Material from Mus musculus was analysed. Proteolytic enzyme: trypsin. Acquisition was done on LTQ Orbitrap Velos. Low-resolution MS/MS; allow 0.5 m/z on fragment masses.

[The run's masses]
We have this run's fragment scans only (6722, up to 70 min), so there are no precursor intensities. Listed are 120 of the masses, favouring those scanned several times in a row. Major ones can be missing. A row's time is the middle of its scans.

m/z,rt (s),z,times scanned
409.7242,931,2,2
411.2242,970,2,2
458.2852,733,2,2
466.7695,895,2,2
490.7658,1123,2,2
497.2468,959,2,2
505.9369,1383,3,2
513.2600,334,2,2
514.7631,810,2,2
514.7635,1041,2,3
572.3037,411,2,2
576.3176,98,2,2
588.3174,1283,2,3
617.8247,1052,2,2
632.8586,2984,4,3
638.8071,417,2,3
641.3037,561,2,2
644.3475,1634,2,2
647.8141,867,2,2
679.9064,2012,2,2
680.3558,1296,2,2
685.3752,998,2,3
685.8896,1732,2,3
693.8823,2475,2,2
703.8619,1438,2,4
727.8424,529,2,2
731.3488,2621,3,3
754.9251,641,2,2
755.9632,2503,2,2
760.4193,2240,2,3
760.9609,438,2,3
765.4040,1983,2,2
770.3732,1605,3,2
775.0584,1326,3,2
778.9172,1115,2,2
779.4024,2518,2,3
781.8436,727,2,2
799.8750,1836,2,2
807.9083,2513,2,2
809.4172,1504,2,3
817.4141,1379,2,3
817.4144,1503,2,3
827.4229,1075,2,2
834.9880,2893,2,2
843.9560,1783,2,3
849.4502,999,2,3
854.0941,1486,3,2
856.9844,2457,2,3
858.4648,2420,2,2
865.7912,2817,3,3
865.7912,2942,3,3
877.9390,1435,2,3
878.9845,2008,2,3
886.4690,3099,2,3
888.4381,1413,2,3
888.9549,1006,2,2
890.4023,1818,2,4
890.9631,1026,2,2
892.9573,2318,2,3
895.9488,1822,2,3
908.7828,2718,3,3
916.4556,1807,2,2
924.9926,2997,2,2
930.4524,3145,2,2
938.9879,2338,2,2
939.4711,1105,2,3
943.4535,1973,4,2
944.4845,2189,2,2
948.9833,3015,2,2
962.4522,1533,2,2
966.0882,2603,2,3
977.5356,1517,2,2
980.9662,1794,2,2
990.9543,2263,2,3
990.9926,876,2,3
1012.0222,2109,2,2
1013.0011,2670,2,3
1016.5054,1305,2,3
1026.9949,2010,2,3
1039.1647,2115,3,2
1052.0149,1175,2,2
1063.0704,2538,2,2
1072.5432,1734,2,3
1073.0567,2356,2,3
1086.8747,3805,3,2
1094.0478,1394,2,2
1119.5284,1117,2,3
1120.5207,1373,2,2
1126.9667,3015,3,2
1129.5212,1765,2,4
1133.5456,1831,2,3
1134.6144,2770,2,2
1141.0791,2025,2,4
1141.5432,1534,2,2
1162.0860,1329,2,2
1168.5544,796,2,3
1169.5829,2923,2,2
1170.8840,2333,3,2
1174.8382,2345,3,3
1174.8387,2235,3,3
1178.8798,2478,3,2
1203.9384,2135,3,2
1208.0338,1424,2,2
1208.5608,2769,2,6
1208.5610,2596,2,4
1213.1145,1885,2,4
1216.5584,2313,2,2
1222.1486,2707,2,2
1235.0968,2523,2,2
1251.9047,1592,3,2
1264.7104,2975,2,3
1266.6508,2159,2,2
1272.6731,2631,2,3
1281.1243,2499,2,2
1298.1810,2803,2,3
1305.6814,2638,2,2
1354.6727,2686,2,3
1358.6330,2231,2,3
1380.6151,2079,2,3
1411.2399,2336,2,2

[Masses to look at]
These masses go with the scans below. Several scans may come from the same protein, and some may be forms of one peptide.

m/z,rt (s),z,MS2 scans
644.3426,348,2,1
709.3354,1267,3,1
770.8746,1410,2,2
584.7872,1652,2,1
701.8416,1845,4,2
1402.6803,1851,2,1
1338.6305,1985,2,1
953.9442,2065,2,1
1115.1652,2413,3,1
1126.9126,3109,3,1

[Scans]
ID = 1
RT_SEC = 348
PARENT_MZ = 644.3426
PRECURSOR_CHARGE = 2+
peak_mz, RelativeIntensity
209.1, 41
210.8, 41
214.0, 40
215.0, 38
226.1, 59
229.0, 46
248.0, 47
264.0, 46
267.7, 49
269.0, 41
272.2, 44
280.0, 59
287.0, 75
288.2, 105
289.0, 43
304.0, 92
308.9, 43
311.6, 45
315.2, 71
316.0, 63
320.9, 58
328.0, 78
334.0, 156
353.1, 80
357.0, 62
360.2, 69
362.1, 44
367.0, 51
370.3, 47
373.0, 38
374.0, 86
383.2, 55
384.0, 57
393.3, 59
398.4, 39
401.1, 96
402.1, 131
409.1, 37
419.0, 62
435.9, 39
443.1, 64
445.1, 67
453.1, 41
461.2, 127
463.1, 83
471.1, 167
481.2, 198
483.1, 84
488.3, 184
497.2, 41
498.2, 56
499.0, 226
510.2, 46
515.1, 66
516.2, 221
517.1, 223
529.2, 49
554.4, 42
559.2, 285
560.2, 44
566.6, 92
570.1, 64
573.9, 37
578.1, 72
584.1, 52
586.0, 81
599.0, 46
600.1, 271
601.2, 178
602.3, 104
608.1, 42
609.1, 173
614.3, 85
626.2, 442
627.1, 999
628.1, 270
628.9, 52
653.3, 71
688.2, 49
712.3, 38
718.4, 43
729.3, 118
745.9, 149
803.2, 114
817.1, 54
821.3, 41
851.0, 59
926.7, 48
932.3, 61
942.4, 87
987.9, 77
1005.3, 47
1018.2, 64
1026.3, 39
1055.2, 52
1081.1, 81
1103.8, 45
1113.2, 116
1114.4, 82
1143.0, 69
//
Peak labels:
m/z 374.0: y3+ +KAR
m/z 488.3: y4+ +N
m/z 559.2: y5+ +A
m/z 688.2: y6+ +E
m/z 471.1: b4+
m/z 600.1: b5+ +E
m/z 729.3: b6+ +E
m/z 1113.2: b10+
m/z 453.1: b4-H2O+
m/z 712.3: b6-NH3+
m/z 560.2: y5+ isotope
m/z 1114.4: b10+ isotope
Candidate: SLRNEEANKAR, probability 98%
From: Aldehyde dehydrogenase, dimeric NADP-preferring (Aldh3a1, P47739)

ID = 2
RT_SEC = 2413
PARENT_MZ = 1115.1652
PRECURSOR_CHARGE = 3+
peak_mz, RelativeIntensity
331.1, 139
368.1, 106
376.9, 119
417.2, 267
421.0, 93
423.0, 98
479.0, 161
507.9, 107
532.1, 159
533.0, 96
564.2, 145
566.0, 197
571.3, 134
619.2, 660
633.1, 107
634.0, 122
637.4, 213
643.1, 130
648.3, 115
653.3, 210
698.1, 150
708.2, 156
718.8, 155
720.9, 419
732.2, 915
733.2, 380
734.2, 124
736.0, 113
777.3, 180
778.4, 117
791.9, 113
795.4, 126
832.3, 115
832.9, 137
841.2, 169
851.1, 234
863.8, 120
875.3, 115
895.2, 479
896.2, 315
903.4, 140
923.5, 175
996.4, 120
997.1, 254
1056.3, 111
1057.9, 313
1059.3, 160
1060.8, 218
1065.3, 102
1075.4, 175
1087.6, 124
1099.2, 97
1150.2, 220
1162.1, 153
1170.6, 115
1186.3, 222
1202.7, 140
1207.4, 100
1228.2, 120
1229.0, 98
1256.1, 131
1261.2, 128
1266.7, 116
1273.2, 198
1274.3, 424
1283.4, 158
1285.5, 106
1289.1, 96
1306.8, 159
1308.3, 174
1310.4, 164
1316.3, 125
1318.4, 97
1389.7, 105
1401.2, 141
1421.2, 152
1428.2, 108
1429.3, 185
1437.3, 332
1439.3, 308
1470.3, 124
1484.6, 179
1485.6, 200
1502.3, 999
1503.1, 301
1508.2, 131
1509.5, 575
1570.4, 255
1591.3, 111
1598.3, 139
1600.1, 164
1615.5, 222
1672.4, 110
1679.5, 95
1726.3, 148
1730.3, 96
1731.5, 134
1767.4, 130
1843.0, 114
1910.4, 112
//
Peak labels:
m/z 417.2: y3+ +LER
m/z 532.1: y4+ +D
m/z 619.2: y5+ +S
m/z 732.2: y6+ +L
m/z 895.2: y7+ +Y
m/z 1186.3: y10+ +AGY
m/z 1502.3: y13+ +NDS
m/z 1615.5: y14+ +L
m/z 1150.2: b10+
m/z 1308.3: b12+ +AS
m/z 1437.3: b13+ +E
m/z 1306.8: b23++ or y22++
m/z 733.2: y6+ isotope
m/z 896.2: y7+ isotope
m/z 1503.1: y13+ isotope
Candidate: DSGIQAC[+57.0215]FDRASEYQLNDSAGYYLSDLER, probability 90%
From: Guanine nucleotide-binding protein G(t) subunit alpha-1 (Gnat1, P20612)

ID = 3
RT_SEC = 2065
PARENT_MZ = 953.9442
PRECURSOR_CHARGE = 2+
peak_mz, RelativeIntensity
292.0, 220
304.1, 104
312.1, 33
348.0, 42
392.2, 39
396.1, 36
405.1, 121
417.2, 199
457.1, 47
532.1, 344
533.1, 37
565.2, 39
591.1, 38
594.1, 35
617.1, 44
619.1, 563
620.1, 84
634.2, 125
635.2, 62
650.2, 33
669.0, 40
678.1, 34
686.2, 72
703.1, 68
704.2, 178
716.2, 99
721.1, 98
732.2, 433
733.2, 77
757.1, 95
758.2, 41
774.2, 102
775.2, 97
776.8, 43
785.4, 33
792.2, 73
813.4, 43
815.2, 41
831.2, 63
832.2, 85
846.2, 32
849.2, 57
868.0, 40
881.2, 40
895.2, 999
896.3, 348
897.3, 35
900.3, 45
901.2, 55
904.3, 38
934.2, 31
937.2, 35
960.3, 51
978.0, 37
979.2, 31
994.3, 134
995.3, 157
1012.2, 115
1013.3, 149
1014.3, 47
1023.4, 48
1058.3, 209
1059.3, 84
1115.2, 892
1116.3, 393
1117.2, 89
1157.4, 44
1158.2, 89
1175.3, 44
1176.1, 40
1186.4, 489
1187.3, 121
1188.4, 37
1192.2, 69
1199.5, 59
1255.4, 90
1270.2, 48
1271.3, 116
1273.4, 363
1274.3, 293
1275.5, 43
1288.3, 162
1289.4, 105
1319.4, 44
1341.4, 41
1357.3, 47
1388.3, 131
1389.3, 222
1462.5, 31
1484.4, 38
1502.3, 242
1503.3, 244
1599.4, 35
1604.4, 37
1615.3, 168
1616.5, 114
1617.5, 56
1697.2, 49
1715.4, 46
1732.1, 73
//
Compared with scan 2, this peptide measures about 1436.60 Da lighter. Shared peaks include that scan's y3+, y4+, y5+, y6+, y7+, y10+ and y13+.
Peak labels:
m/z 304.1: y2+ +ER
m/z 417.2: y3+ +L
m/z 532.1: y4+ +D
m/z 619.1: y5+ +S
m/z 732.2: y6+ +L
m/z 895.2: y7+ +Y
m/z 1058.3: y8+ +Y
m/z 1115.2: y9+ +G
m/z 1186.4: y10+ +A
m/z 1273.4: y11+ +S
m/z 1388.3: y12+ +D
m/z 1502.3: y13+ +N
m/z 292.0: b2+ +YQ
m/z 405.1: b3+ +L
m/z 634.2: b5+ +ND
m/z 721.1: b6+ +S
m/z 792.2: b7+ +A
m/z 849.2: b8+ +G
m/z 1012.2: b9+ +Y
m/z 1175.3: b10+ +Y
m/z 1288.3: b11+ +L
m/z 1255.4: y11-H2O+
m/z 1484.4: y13-H2O+
m/z 617.1: b5-NH3+
m/z 703.1: b6-H2O+
m/z 704.2: b6-NH3+
m/z 774.2: b7-H2O+
m/z 831.2: b8-H2O+
m/z 832.2: b8-NH3+
m/z 994.3: b9-H2O+
m/z 995.3: b9-NH3+
m/z 1157.4: b10-H2O+
m/z 1158.2: b10-NH3+
m/z 1271.3: b11-NH3+
m/z 1462.5: a13+
m/z 533.1: y4+ isotope
m/z 620.1: y5+ isotope
m/z 635.2: b5+ isotope
m/z 733.2: y6+ isotope
m/z 896.3: y7+ isotope
m/z 1059.3: y8+ isotope
m/z 1116.3: y9+ isotope
m/z 1187.3: y10+ isotope
m/z 1274.3: y11+ isotope
m/z 1289.4: b11+ isotope
m/z 1503.3: y13+ isotope
Candidate: YQLNDSAGYYLSDLER, probability 99%
From: Guanine nucleotide-binding protein G(t) subunit alpha-1 (Gnat1, P20612)

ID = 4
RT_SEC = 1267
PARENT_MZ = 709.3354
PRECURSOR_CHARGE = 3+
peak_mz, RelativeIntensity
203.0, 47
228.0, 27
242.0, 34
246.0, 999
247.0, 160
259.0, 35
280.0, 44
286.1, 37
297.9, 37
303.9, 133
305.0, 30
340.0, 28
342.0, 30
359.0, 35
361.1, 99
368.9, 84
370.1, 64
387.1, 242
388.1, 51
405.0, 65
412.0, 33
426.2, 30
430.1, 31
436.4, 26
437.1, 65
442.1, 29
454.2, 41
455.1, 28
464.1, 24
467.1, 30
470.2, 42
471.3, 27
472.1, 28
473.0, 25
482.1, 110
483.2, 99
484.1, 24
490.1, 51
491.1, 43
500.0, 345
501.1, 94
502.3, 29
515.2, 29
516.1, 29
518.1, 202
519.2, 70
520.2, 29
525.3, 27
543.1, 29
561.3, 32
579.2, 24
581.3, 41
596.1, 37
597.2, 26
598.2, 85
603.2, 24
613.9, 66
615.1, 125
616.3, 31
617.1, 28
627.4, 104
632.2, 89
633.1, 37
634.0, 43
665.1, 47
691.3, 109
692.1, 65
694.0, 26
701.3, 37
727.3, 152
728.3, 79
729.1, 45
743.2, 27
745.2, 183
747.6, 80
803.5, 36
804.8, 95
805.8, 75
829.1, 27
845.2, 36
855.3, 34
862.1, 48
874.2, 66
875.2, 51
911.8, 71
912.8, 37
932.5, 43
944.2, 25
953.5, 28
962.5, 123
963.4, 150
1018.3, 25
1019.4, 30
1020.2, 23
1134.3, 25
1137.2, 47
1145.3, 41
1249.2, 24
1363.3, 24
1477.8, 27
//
Peak labels:
m/z 246.0: y2+ +AR
m/z 361.1: y3+ +D
m/z 627.4: y11++
m/z 691.3: y12++ +Q
m/z 747.6: y13++ +I
m/z 804.8: y14++ +N
m/z 911.8: y16++ +TL
m/z 962.5: y17++ +T
m/z 203.0: b2+ +AM
m/z 303.9: b3+ +T
m/z 405.0: b4+ +T
m/z 518.1: b5+ +L
m/z 632.2: b6+ +N
m/z 745.2: b7+ +I
m/z 228.0: y2-H2O+
m/z 743.2: y6-NH3+
m/z 387.1: b4-H2O+
m/z 500.0: b5-H2O+
m/z 615.1: b6-NH3+
m/z 727.3: b7-H2O+
m/z 855.3: b8-H2O+
m/z 1018.3: b9-H2O+
m/z 388.1: b4-H2O+ isotope
m/z 501.1: b5-H2O+ isotope
m/z 519.2: b5+ isotope
m/z 616.3: b6-NH3+ isotope
m/z 633.1: b6+ isotope
Candidate: AMTTLNIQYGDSARQDDAR, probability 99%
From: Guanine nucleotide-binding protein G(t) subunit alpha-1 (Gnat1, P20612)

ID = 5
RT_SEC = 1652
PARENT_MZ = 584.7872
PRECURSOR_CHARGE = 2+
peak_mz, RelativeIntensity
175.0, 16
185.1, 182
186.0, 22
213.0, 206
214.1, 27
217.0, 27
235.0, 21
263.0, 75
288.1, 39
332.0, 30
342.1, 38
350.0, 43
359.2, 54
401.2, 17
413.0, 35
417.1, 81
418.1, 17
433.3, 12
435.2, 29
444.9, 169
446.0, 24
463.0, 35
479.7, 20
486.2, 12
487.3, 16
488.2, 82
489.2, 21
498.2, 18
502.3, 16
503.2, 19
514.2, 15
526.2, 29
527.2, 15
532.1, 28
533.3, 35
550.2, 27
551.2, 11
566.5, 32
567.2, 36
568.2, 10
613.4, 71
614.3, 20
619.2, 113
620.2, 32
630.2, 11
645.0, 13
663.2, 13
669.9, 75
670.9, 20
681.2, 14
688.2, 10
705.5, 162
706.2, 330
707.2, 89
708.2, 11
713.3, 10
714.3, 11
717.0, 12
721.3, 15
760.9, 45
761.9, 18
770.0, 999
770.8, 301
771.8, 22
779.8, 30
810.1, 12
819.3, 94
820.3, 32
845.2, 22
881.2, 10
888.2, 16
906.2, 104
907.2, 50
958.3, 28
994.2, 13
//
Peak labels:
m/z 288.1: y2+ +LR
m/z 359.2: y3+ +A
m/z 488.2: y4+ +E
m/z 619.2: y5+ +M
m/z 706.2: y6+ +S
m/z 819.3: y7+ +L
m/z 906.2: y8+ +S
m/z 263.0: b2+ +FD
m/z 350.0: b3+ +S
m/z 463.0: b4+ +L
m/z 550.2: b5+ +S
m/z 342.1: y3-NH3+
m/z 444.9: y8-H2O++
m/z 332.0: b3-H2O+
m/z 532.1: b5-H2O+
m/z 235.0: a2+
m/z 435.2: a4+
m/z 489.2: y4+ isotope
m/z 551.2: b5+ isotope
m/z 620.2: y5+ isotope
m/z 707.2: y6+ isotope
m/z 820.3: y7+ isotope
m/z 907.2: y8+ isotope
Candidate: FDSLSMEALR, probability 99%
From: Retinaldehyde-binding protein 1 (Rlbp1, Q9Z275)

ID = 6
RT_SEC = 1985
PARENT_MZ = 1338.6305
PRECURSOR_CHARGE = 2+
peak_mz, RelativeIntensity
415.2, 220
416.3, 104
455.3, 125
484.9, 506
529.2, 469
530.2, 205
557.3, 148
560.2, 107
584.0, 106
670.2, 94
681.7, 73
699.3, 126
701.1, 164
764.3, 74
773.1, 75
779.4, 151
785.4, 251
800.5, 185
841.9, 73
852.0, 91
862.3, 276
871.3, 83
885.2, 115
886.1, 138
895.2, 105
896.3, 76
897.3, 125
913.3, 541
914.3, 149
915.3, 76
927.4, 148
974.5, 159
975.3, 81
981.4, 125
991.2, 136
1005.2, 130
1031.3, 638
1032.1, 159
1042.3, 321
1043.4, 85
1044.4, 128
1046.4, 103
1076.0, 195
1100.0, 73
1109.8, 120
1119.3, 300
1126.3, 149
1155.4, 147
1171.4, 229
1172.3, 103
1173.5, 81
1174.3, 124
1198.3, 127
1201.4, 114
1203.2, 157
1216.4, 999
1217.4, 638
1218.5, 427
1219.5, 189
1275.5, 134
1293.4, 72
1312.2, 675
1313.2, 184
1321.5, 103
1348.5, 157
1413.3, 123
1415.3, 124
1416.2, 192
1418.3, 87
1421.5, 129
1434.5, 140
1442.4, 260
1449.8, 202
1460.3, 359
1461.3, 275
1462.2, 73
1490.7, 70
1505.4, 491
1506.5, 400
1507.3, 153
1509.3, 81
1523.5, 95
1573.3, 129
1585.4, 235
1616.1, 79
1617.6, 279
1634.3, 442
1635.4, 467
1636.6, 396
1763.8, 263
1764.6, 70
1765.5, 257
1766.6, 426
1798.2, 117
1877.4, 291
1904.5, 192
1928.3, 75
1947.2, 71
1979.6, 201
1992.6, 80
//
Peak labels:
m/z 529.2: y4+
m/z 862.3: y7+ +MSD
m/z 991.2: y8+ +E
m/z 1119.3: y9+ +K
m/z 1216.4: y10+ +P
m/z 1505.4: y13+ +GTM
m/z 1763.8: y15+ +EE
m/z 584.0: b5+
m/z 699.3: b6+ +D
m/z 913.3: b8+ +TI
m/z 1042.3: b9+ +E
m/z 1171.4: b10+ +E
m/z 1460.3: b13+ +GTM
m/z 779.4: b14++ +P
m/z 1617.6: y14-NH3+
m/z 895.2: b8-H2O+
m/z 1442.4: b13-H2O+
m/z 885.2: a8+
m/z 530.2: y4+ isotope
m/z 896.3: b8-H2O+ isotope
m/z 914.3: b8+ isotope
m/z 1043.4: b9+ isotope
m/z 1172.3: b10+ isotope
m/z 1217.4: y10+ isotope
m/z 1461.3: b13+ isotope
m/z 1506.5: y13+ isotope
m/z 1764.6: y15+ isotope
Candidate: LMHMADTIEEGTMPKEMSDIIQR, probability 99%
From: Guanine nucleotide-binding protein G(t) subunit alpha-1 (Gnat1, P20612)

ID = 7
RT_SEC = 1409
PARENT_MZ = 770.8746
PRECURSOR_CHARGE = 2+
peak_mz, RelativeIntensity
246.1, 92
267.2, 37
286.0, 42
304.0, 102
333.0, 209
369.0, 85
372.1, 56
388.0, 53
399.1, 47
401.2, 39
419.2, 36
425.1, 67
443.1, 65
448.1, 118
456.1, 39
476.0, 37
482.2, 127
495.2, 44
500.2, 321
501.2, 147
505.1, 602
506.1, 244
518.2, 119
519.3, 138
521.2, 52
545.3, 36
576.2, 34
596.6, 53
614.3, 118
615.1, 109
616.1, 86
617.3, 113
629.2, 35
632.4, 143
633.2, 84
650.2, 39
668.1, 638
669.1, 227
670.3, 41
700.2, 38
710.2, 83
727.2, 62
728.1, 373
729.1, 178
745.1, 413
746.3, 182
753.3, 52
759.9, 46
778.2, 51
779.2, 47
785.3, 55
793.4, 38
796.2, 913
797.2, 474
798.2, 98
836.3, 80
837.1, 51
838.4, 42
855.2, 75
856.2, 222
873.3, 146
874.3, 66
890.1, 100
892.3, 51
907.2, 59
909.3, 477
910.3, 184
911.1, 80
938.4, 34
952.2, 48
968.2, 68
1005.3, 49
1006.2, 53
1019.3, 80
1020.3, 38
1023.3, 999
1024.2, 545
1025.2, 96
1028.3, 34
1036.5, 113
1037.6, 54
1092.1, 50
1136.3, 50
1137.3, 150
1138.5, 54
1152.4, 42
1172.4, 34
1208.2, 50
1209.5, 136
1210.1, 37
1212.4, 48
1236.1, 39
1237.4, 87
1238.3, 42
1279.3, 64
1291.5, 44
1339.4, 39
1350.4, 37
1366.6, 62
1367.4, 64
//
Against scan 4, this peptide measures about 585.25 Da lighter. Shared peaks include that scan's b3+, b5+, b7+ and y2+.
Peak labels:
m/z 246.1: y2+ +AR
m/z 333.0: y3+ +S
m/z 448.1: y4+ +D
m/z 505.1: y5+ +G
m/z 668.1: y6+ +Y
m/z 796.2: y7+ +Q
m/z 909.3: y8+ +I
m/z 1023.3: y9+ +N
m/z 1237.4: y11+ +TL
m/z 304.0: b3+ +AMT
m/z 518.2: b5+ +TL
m/z 745.1: b7+ +NI
m/z 873.3: b8+ +Q
m/z 1036.5: b9+ +Y
m/z 1366.6: b13+
m/z 650.2: y6-H2O+
m/z 778.2: y7-H2O+
m/z 892.3: y8-NH3+
m/z 1005.3: y9-H2O+
m/z 286.0: b3-H2O+
m/z 500.2: b5-H2O+
m/z 614.3: b6-H2O+
m/z 727.2: b7-H2O+
m/z 855.2: b8-H2O+
m/z 856.2: b8-NH3+
m/z 1019.3: b9-NH3+
m/z 501.2: b5-H2O+ isotope
m/z 506.1: y5+ isotope
m/z 669.1: y6+ isotope
m/z 797.2: y7+ isotope
m/z 874.3: b8+ isotope
m/z 910.3: y8+ isotope
m/z 1020.3: b9-NH3+ isotope
m/z 1024.2: y9+ isotope
m/z 1037.6: b9+ isotope
m/z 1238.3: y11+ isotope
m/z 1367.4: b13+ isotope
Candidate: AMTTLNIQYGDSAR, probability 99%
From: Guanine nucleotide-binding protein G(t) subunit alpha-1 (Gnat1, P20612)

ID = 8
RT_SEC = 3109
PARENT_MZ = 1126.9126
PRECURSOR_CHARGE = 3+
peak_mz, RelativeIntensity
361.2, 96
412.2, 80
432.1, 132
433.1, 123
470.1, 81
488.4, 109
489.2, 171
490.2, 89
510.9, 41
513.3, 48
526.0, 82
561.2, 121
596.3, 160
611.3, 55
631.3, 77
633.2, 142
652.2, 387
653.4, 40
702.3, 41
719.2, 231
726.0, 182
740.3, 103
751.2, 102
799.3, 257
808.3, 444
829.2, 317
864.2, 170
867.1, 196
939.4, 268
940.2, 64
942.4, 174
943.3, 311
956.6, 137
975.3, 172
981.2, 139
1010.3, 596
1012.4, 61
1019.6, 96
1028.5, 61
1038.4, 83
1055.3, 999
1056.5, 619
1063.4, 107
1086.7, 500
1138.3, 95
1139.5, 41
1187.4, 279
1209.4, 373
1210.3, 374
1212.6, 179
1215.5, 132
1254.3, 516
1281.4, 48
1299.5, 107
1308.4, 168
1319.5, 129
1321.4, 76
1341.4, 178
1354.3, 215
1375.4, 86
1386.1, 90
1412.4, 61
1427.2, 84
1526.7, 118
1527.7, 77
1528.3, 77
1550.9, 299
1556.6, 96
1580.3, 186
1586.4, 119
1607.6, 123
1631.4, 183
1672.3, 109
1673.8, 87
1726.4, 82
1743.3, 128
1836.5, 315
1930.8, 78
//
Peak labels:
m/z 361.2: y3+ +LTK
m/z 432.1: y4+ +A
m/z 489.2: y5+ +G
m/z 652.2: y6+ +Y
m/z 751.2: y7+ +V
m/z 808.3: y8+ +G
m/z 939.4: y9+ +M
m/z 470.1: y9++
m/z 1010.3: y10+ +A
m/z 1138.3: y11+ +Q
m/z 1209.4: y12+ +A
m/z 1308.4: y13+ +V
m/z 1526.7: y15+ +SM
m/z 864.2: y17++ +VT
m/z 1375.4: y27++
m/z 829.2: b8+
m/z 942.4: b9+ +L
m/z 1055.3: b10+ +L
m/z 726.0: b14++
m/z 1038.4: b10-NH3+
m/z 1607.6: b32-H2O++
m/z 702.3: a7+
m/z 653.4: y6+ isotope
m/z 940.2: y9+ isotope
m/z 1056.5: b10+ isotope
m/z 1139.5: y11+ isotope
m/z 1527.7: y15+ isotope
Candidate: LAKDSNTVLLPSNPSDVTSMVAQAMGVYGALTK, probability 99%
From: Stomatin-like protein 2, mitochondrial (Stoml2, Q99JB2)

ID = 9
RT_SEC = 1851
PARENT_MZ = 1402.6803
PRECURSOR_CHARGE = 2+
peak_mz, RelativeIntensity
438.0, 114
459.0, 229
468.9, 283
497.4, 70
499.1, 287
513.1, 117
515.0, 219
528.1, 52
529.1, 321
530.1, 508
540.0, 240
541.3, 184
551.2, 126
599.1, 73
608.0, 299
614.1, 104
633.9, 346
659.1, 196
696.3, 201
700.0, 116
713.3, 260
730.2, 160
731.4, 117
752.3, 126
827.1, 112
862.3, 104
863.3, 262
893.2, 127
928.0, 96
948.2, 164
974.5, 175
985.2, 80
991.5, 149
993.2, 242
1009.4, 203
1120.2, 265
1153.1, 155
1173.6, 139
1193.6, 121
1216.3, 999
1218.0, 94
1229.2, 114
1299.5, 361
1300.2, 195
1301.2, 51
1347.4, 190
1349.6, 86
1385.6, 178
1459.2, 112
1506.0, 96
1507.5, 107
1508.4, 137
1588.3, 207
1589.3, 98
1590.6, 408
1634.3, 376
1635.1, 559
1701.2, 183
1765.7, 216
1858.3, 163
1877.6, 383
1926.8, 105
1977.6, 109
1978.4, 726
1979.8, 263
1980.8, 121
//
Compared with scan 6, this peptide measures about 128.10 Da heavier. Shared peaks include that scan's y4+, y7+, y8+ and y10+. Shifted by that mass: that scan's b6+ to 827.1 (b7+ here), b10+ to 1299.5 (b11+ here), b13+ to 1588.3 (b14+ here).
Peak labels:
m/z 529.1: y4+
m/z 862.3: y7+ +MSD
m/z 991.5: y8+ +E
m/z 1216.3: y10+ +PK
m/z 1347.4: y11+ +M
m/z 1634.3: y14+ +EGT
m/z 1977.6: y17+ +TIE
m/z 827.1: b7+
m/z 928.0: b8+ +T
m/z 1299.5: b11+ +IEE
m/z 1588.3: b14+ +GTM
m/z 1153.1: b10-NH3+
m/z 1589.3: b14+ isotope
Candidate: KLMHMADTIEEGTMPKEMSDIIQR, probability 90%
From: Guanine nucleotide-binding protein G(t) subunit alpha-1 (Gnat1, P20612)

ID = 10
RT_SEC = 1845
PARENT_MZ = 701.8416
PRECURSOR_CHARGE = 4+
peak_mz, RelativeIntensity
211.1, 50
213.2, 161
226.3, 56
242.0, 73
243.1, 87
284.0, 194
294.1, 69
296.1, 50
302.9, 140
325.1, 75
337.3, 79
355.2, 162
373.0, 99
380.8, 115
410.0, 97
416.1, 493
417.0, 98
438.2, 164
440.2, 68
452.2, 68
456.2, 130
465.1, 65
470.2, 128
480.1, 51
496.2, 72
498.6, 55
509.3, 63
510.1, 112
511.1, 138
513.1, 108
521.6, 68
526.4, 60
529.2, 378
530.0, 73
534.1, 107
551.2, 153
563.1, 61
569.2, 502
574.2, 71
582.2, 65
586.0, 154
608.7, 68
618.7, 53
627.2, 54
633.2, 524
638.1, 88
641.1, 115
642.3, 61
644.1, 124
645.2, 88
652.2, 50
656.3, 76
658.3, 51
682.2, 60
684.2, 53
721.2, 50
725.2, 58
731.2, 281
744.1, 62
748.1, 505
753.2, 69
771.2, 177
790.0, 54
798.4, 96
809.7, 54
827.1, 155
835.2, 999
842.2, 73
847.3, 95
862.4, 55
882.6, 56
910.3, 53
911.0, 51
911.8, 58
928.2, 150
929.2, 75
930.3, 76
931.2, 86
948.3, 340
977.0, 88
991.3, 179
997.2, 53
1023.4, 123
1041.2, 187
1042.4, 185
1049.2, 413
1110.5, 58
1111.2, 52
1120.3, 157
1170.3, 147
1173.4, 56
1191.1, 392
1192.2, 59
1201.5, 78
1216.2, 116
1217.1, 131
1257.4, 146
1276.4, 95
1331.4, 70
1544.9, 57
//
Same neutral mass as scan 9, at another charge and at about the same time. The peaks in common include that scan's b7+, b8+, y4+, y7+ and y8+.
Peak labels:
m/z 302.9: y2+ +QR
m/z 416.1: y3+ +I
m/z 529.2: y4+ +I
m/z 644.1: y5+ +D
m/z 731.2: y6+ +S
m/z 862.4: y7+ +M
m/z 991.3: y8+ +E
m/z 496.2: y8++
m/z 608.7: y10++ +PK
m/z 753.2: y13++ +GTM
m/z 242.0: b2+ +KL
m/z 373.0: b3+ +M
m/z 510.1: b4+ +H
m/z 641.1: b5+ +M
m/z 827.1: b7+ +AD
m/z 928.2: b8+ +T
m/z 1041.2: b9+ +I
m/z 1170.3: b10+ +E
m/z 586.0: b10++
m/z 511.1: y4-H2O+
m/z 627.2: y5-NH3+
m/z 1023.4: b9-H2O+
m/z 1216.2: y10+ or y21++
m/z 417.0: y3+ isotope
m/z 530.0: y4+ isotope
m/z 929.2: b8+ isotope
Candidate: KLMHMADTIEEGTMPKEMSDIIQR, probability 99%
From: Guanine nucleotide-binding protein G(t) subunit alpha-1 (Gnat1, P20612)

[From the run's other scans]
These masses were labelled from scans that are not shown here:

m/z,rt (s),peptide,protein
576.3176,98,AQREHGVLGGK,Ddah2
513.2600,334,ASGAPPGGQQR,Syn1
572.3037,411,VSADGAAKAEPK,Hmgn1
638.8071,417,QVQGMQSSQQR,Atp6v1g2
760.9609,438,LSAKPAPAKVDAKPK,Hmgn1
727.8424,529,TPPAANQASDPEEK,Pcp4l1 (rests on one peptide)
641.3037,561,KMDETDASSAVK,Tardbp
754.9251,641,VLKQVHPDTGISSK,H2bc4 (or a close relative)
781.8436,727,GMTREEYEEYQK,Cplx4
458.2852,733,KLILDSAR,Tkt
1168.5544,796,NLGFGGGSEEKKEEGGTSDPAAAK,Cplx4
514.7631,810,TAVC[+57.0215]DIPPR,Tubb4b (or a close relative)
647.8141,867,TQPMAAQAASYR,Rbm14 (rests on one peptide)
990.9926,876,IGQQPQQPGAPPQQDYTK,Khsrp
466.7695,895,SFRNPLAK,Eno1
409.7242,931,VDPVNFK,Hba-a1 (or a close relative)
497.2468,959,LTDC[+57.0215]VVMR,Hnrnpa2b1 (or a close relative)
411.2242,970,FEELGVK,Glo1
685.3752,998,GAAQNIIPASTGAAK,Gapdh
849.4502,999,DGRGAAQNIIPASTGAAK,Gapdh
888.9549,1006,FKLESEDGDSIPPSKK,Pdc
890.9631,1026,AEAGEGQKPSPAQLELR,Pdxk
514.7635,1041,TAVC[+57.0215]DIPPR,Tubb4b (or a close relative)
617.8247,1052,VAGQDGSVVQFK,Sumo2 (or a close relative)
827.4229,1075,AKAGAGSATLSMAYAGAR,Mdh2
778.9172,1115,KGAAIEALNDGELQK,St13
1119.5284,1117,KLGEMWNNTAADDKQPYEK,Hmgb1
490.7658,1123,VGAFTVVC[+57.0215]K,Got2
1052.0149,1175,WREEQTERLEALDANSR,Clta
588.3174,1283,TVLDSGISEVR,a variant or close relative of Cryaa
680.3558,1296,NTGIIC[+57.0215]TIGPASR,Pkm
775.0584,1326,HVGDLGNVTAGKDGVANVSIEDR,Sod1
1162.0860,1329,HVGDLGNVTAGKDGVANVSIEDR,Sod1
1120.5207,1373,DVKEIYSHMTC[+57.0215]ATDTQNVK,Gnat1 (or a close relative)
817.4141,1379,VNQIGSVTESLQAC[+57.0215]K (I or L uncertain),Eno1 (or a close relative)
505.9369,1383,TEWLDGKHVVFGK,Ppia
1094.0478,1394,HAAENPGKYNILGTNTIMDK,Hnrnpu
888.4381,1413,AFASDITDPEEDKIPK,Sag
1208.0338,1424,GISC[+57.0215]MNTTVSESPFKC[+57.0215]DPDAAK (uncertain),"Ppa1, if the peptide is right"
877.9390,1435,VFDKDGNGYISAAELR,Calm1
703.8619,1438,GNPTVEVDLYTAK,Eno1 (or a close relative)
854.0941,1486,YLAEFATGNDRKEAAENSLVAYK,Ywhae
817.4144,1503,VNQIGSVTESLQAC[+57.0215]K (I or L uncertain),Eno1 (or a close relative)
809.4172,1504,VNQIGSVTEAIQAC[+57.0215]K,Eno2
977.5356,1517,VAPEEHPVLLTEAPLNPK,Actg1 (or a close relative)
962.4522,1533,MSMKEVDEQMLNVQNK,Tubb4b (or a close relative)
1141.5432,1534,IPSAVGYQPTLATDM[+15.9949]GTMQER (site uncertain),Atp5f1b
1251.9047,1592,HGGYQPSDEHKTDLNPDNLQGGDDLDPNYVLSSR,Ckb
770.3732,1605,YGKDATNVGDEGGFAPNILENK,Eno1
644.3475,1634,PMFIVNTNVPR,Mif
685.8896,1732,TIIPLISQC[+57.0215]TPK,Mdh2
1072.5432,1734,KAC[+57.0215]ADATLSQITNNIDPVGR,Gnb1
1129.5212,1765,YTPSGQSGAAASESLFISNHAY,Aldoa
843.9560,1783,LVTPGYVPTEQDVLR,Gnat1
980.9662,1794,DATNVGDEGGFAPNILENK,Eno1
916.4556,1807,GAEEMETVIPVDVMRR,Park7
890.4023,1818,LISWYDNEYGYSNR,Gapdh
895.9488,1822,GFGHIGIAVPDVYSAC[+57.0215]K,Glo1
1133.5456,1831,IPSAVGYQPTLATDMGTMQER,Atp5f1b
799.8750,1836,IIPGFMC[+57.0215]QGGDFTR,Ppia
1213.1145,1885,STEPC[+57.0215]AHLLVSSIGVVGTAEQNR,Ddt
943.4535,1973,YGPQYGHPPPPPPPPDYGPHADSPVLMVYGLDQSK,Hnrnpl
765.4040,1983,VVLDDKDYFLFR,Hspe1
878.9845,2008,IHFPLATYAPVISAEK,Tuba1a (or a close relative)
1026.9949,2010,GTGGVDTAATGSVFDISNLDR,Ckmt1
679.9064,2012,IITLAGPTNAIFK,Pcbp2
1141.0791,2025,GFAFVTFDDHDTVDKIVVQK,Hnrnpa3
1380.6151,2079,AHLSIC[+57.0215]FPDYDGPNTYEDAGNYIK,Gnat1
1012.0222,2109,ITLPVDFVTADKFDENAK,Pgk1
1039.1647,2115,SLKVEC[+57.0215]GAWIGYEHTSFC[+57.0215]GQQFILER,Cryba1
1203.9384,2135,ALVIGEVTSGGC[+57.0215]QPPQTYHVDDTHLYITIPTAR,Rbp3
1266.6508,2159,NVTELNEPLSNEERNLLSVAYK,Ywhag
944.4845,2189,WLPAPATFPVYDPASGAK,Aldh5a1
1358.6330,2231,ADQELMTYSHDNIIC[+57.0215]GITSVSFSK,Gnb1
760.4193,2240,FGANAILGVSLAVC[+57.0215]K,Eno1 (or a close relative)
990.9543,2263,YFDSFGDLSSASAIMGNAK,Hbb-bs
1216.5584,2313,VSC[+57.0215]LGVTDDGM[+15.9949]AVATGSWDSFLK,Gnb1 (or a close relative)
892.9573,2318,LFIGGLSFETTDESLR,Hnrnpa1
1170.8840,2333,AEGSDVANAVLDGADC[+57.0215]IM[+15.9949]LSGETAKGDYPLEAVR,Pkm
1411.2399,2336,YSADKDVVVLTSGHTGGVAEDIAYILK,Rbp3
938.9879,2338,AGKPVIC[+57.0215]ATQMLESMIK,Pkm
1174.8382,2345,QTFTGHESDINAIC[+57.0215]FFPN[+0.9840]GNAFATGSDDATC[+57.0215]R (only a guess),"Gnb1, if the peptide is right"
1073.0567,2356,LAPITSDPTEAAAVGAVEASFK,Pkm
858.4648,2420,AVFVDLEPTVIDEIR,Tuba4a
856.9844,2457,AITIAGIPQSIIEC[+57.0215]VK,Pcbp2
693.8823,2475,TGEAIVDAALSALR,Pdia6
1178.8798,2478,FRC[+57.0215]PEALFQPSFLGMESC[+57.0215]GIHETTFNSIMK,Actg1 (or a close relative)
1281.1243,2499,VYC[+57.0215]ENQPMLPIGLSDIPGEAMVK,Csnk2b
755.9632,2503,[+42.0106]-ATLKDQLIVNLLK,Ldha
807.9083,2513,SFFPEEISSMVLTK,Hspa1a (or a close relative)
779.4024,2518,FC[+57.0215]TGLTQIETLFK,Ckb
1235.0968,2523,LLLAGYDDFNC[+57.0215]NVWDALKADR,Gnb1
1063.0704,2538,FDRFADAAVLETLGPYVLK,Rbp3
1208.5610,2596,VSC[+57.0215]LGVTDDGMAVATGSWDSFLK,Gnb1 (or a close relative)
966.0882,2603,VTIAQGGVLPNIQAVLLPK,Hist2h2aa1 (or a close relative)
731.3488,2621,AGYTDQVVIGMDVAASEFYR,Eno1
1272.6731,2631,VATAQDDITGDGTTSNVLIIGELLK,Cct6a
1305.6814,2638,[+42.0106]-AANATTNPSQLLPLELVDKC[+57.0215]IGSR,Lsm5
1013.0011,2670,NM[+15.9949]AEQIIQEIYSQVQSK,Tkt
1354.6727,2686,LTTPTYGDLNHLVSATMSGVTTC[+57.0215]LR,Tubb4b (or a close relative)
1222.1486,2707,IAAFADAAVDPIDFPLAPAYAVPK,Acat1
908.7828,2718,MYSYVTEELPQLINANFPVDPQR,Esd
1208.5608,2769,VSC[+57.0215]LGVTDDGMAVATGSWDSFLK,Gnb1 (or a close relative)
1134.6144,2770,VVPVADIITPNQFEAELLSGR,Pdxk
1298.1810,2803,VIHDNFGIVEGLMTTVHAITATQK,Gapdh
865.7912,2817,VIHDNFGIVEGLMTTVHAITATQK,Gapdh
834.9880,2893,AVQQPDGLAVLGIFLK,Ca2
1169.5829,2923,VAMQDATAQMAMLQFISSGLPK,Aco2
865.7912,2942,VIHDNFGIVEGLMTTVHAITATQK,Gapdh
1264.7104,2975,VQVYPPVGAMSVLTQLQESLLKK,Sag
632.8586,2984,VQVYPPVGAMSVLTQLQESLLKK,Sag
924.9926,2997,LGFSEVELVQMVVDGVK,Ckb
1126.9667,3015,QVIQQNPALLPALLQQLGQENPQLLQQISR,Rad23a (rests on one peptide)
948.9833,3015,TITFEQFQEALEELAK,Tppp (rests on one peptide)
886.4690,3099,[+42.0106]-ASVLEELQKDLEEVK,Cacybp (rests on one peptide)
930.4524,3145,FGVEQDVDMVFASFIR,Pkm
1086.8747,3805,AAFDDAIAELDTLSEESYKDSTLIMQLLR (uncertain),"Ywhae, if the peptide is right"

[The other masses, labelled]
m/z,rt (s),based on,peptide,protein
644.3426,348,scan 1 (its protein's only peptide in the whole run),SLRNEEANKAR,Aldh3a1 (rests on one peptide)
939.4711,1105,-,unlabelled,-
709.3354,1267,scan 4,AMTTLNIQYGDSARQDDAR,Gnat1
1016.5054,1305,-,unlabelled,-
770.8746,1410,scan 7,AMTTLNIQYGDSAR,Gnat1
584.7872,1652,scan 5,FDSLSMEALR,Rlbp1
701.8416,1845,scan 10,KLMHMADTIEEGTMPKEMSDIIQR,Gnat1
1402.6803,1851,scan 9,KLMHMADTIEEGTMPKEMSDIIQR,Gnat1
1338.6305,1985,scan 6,LMHMADTIEEGTMPKEMSDIIQR,Gnat1
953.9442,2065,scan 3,YQLNDSAGYYLSDLER,Gnat1
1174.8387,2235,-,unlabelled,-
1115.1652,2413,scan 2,DSGIQAC[+57.0215]FDRASEYQLNDSAGYYLSDLER,Gnat1
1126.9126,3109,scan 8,LAKDSNTVLLPSNPSDVTSMVAQAMGVYGALTK,Stoml2

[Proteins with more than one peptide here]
- Scans 2, 3, 4, 6, 7, 9 and 10: 6 peptides of Guanine nucleotide-binding protein G(t) subunit alpha-1 (Gnat1, P20612). These scans cover residues 83-125 and 129-157 of its 350 residues.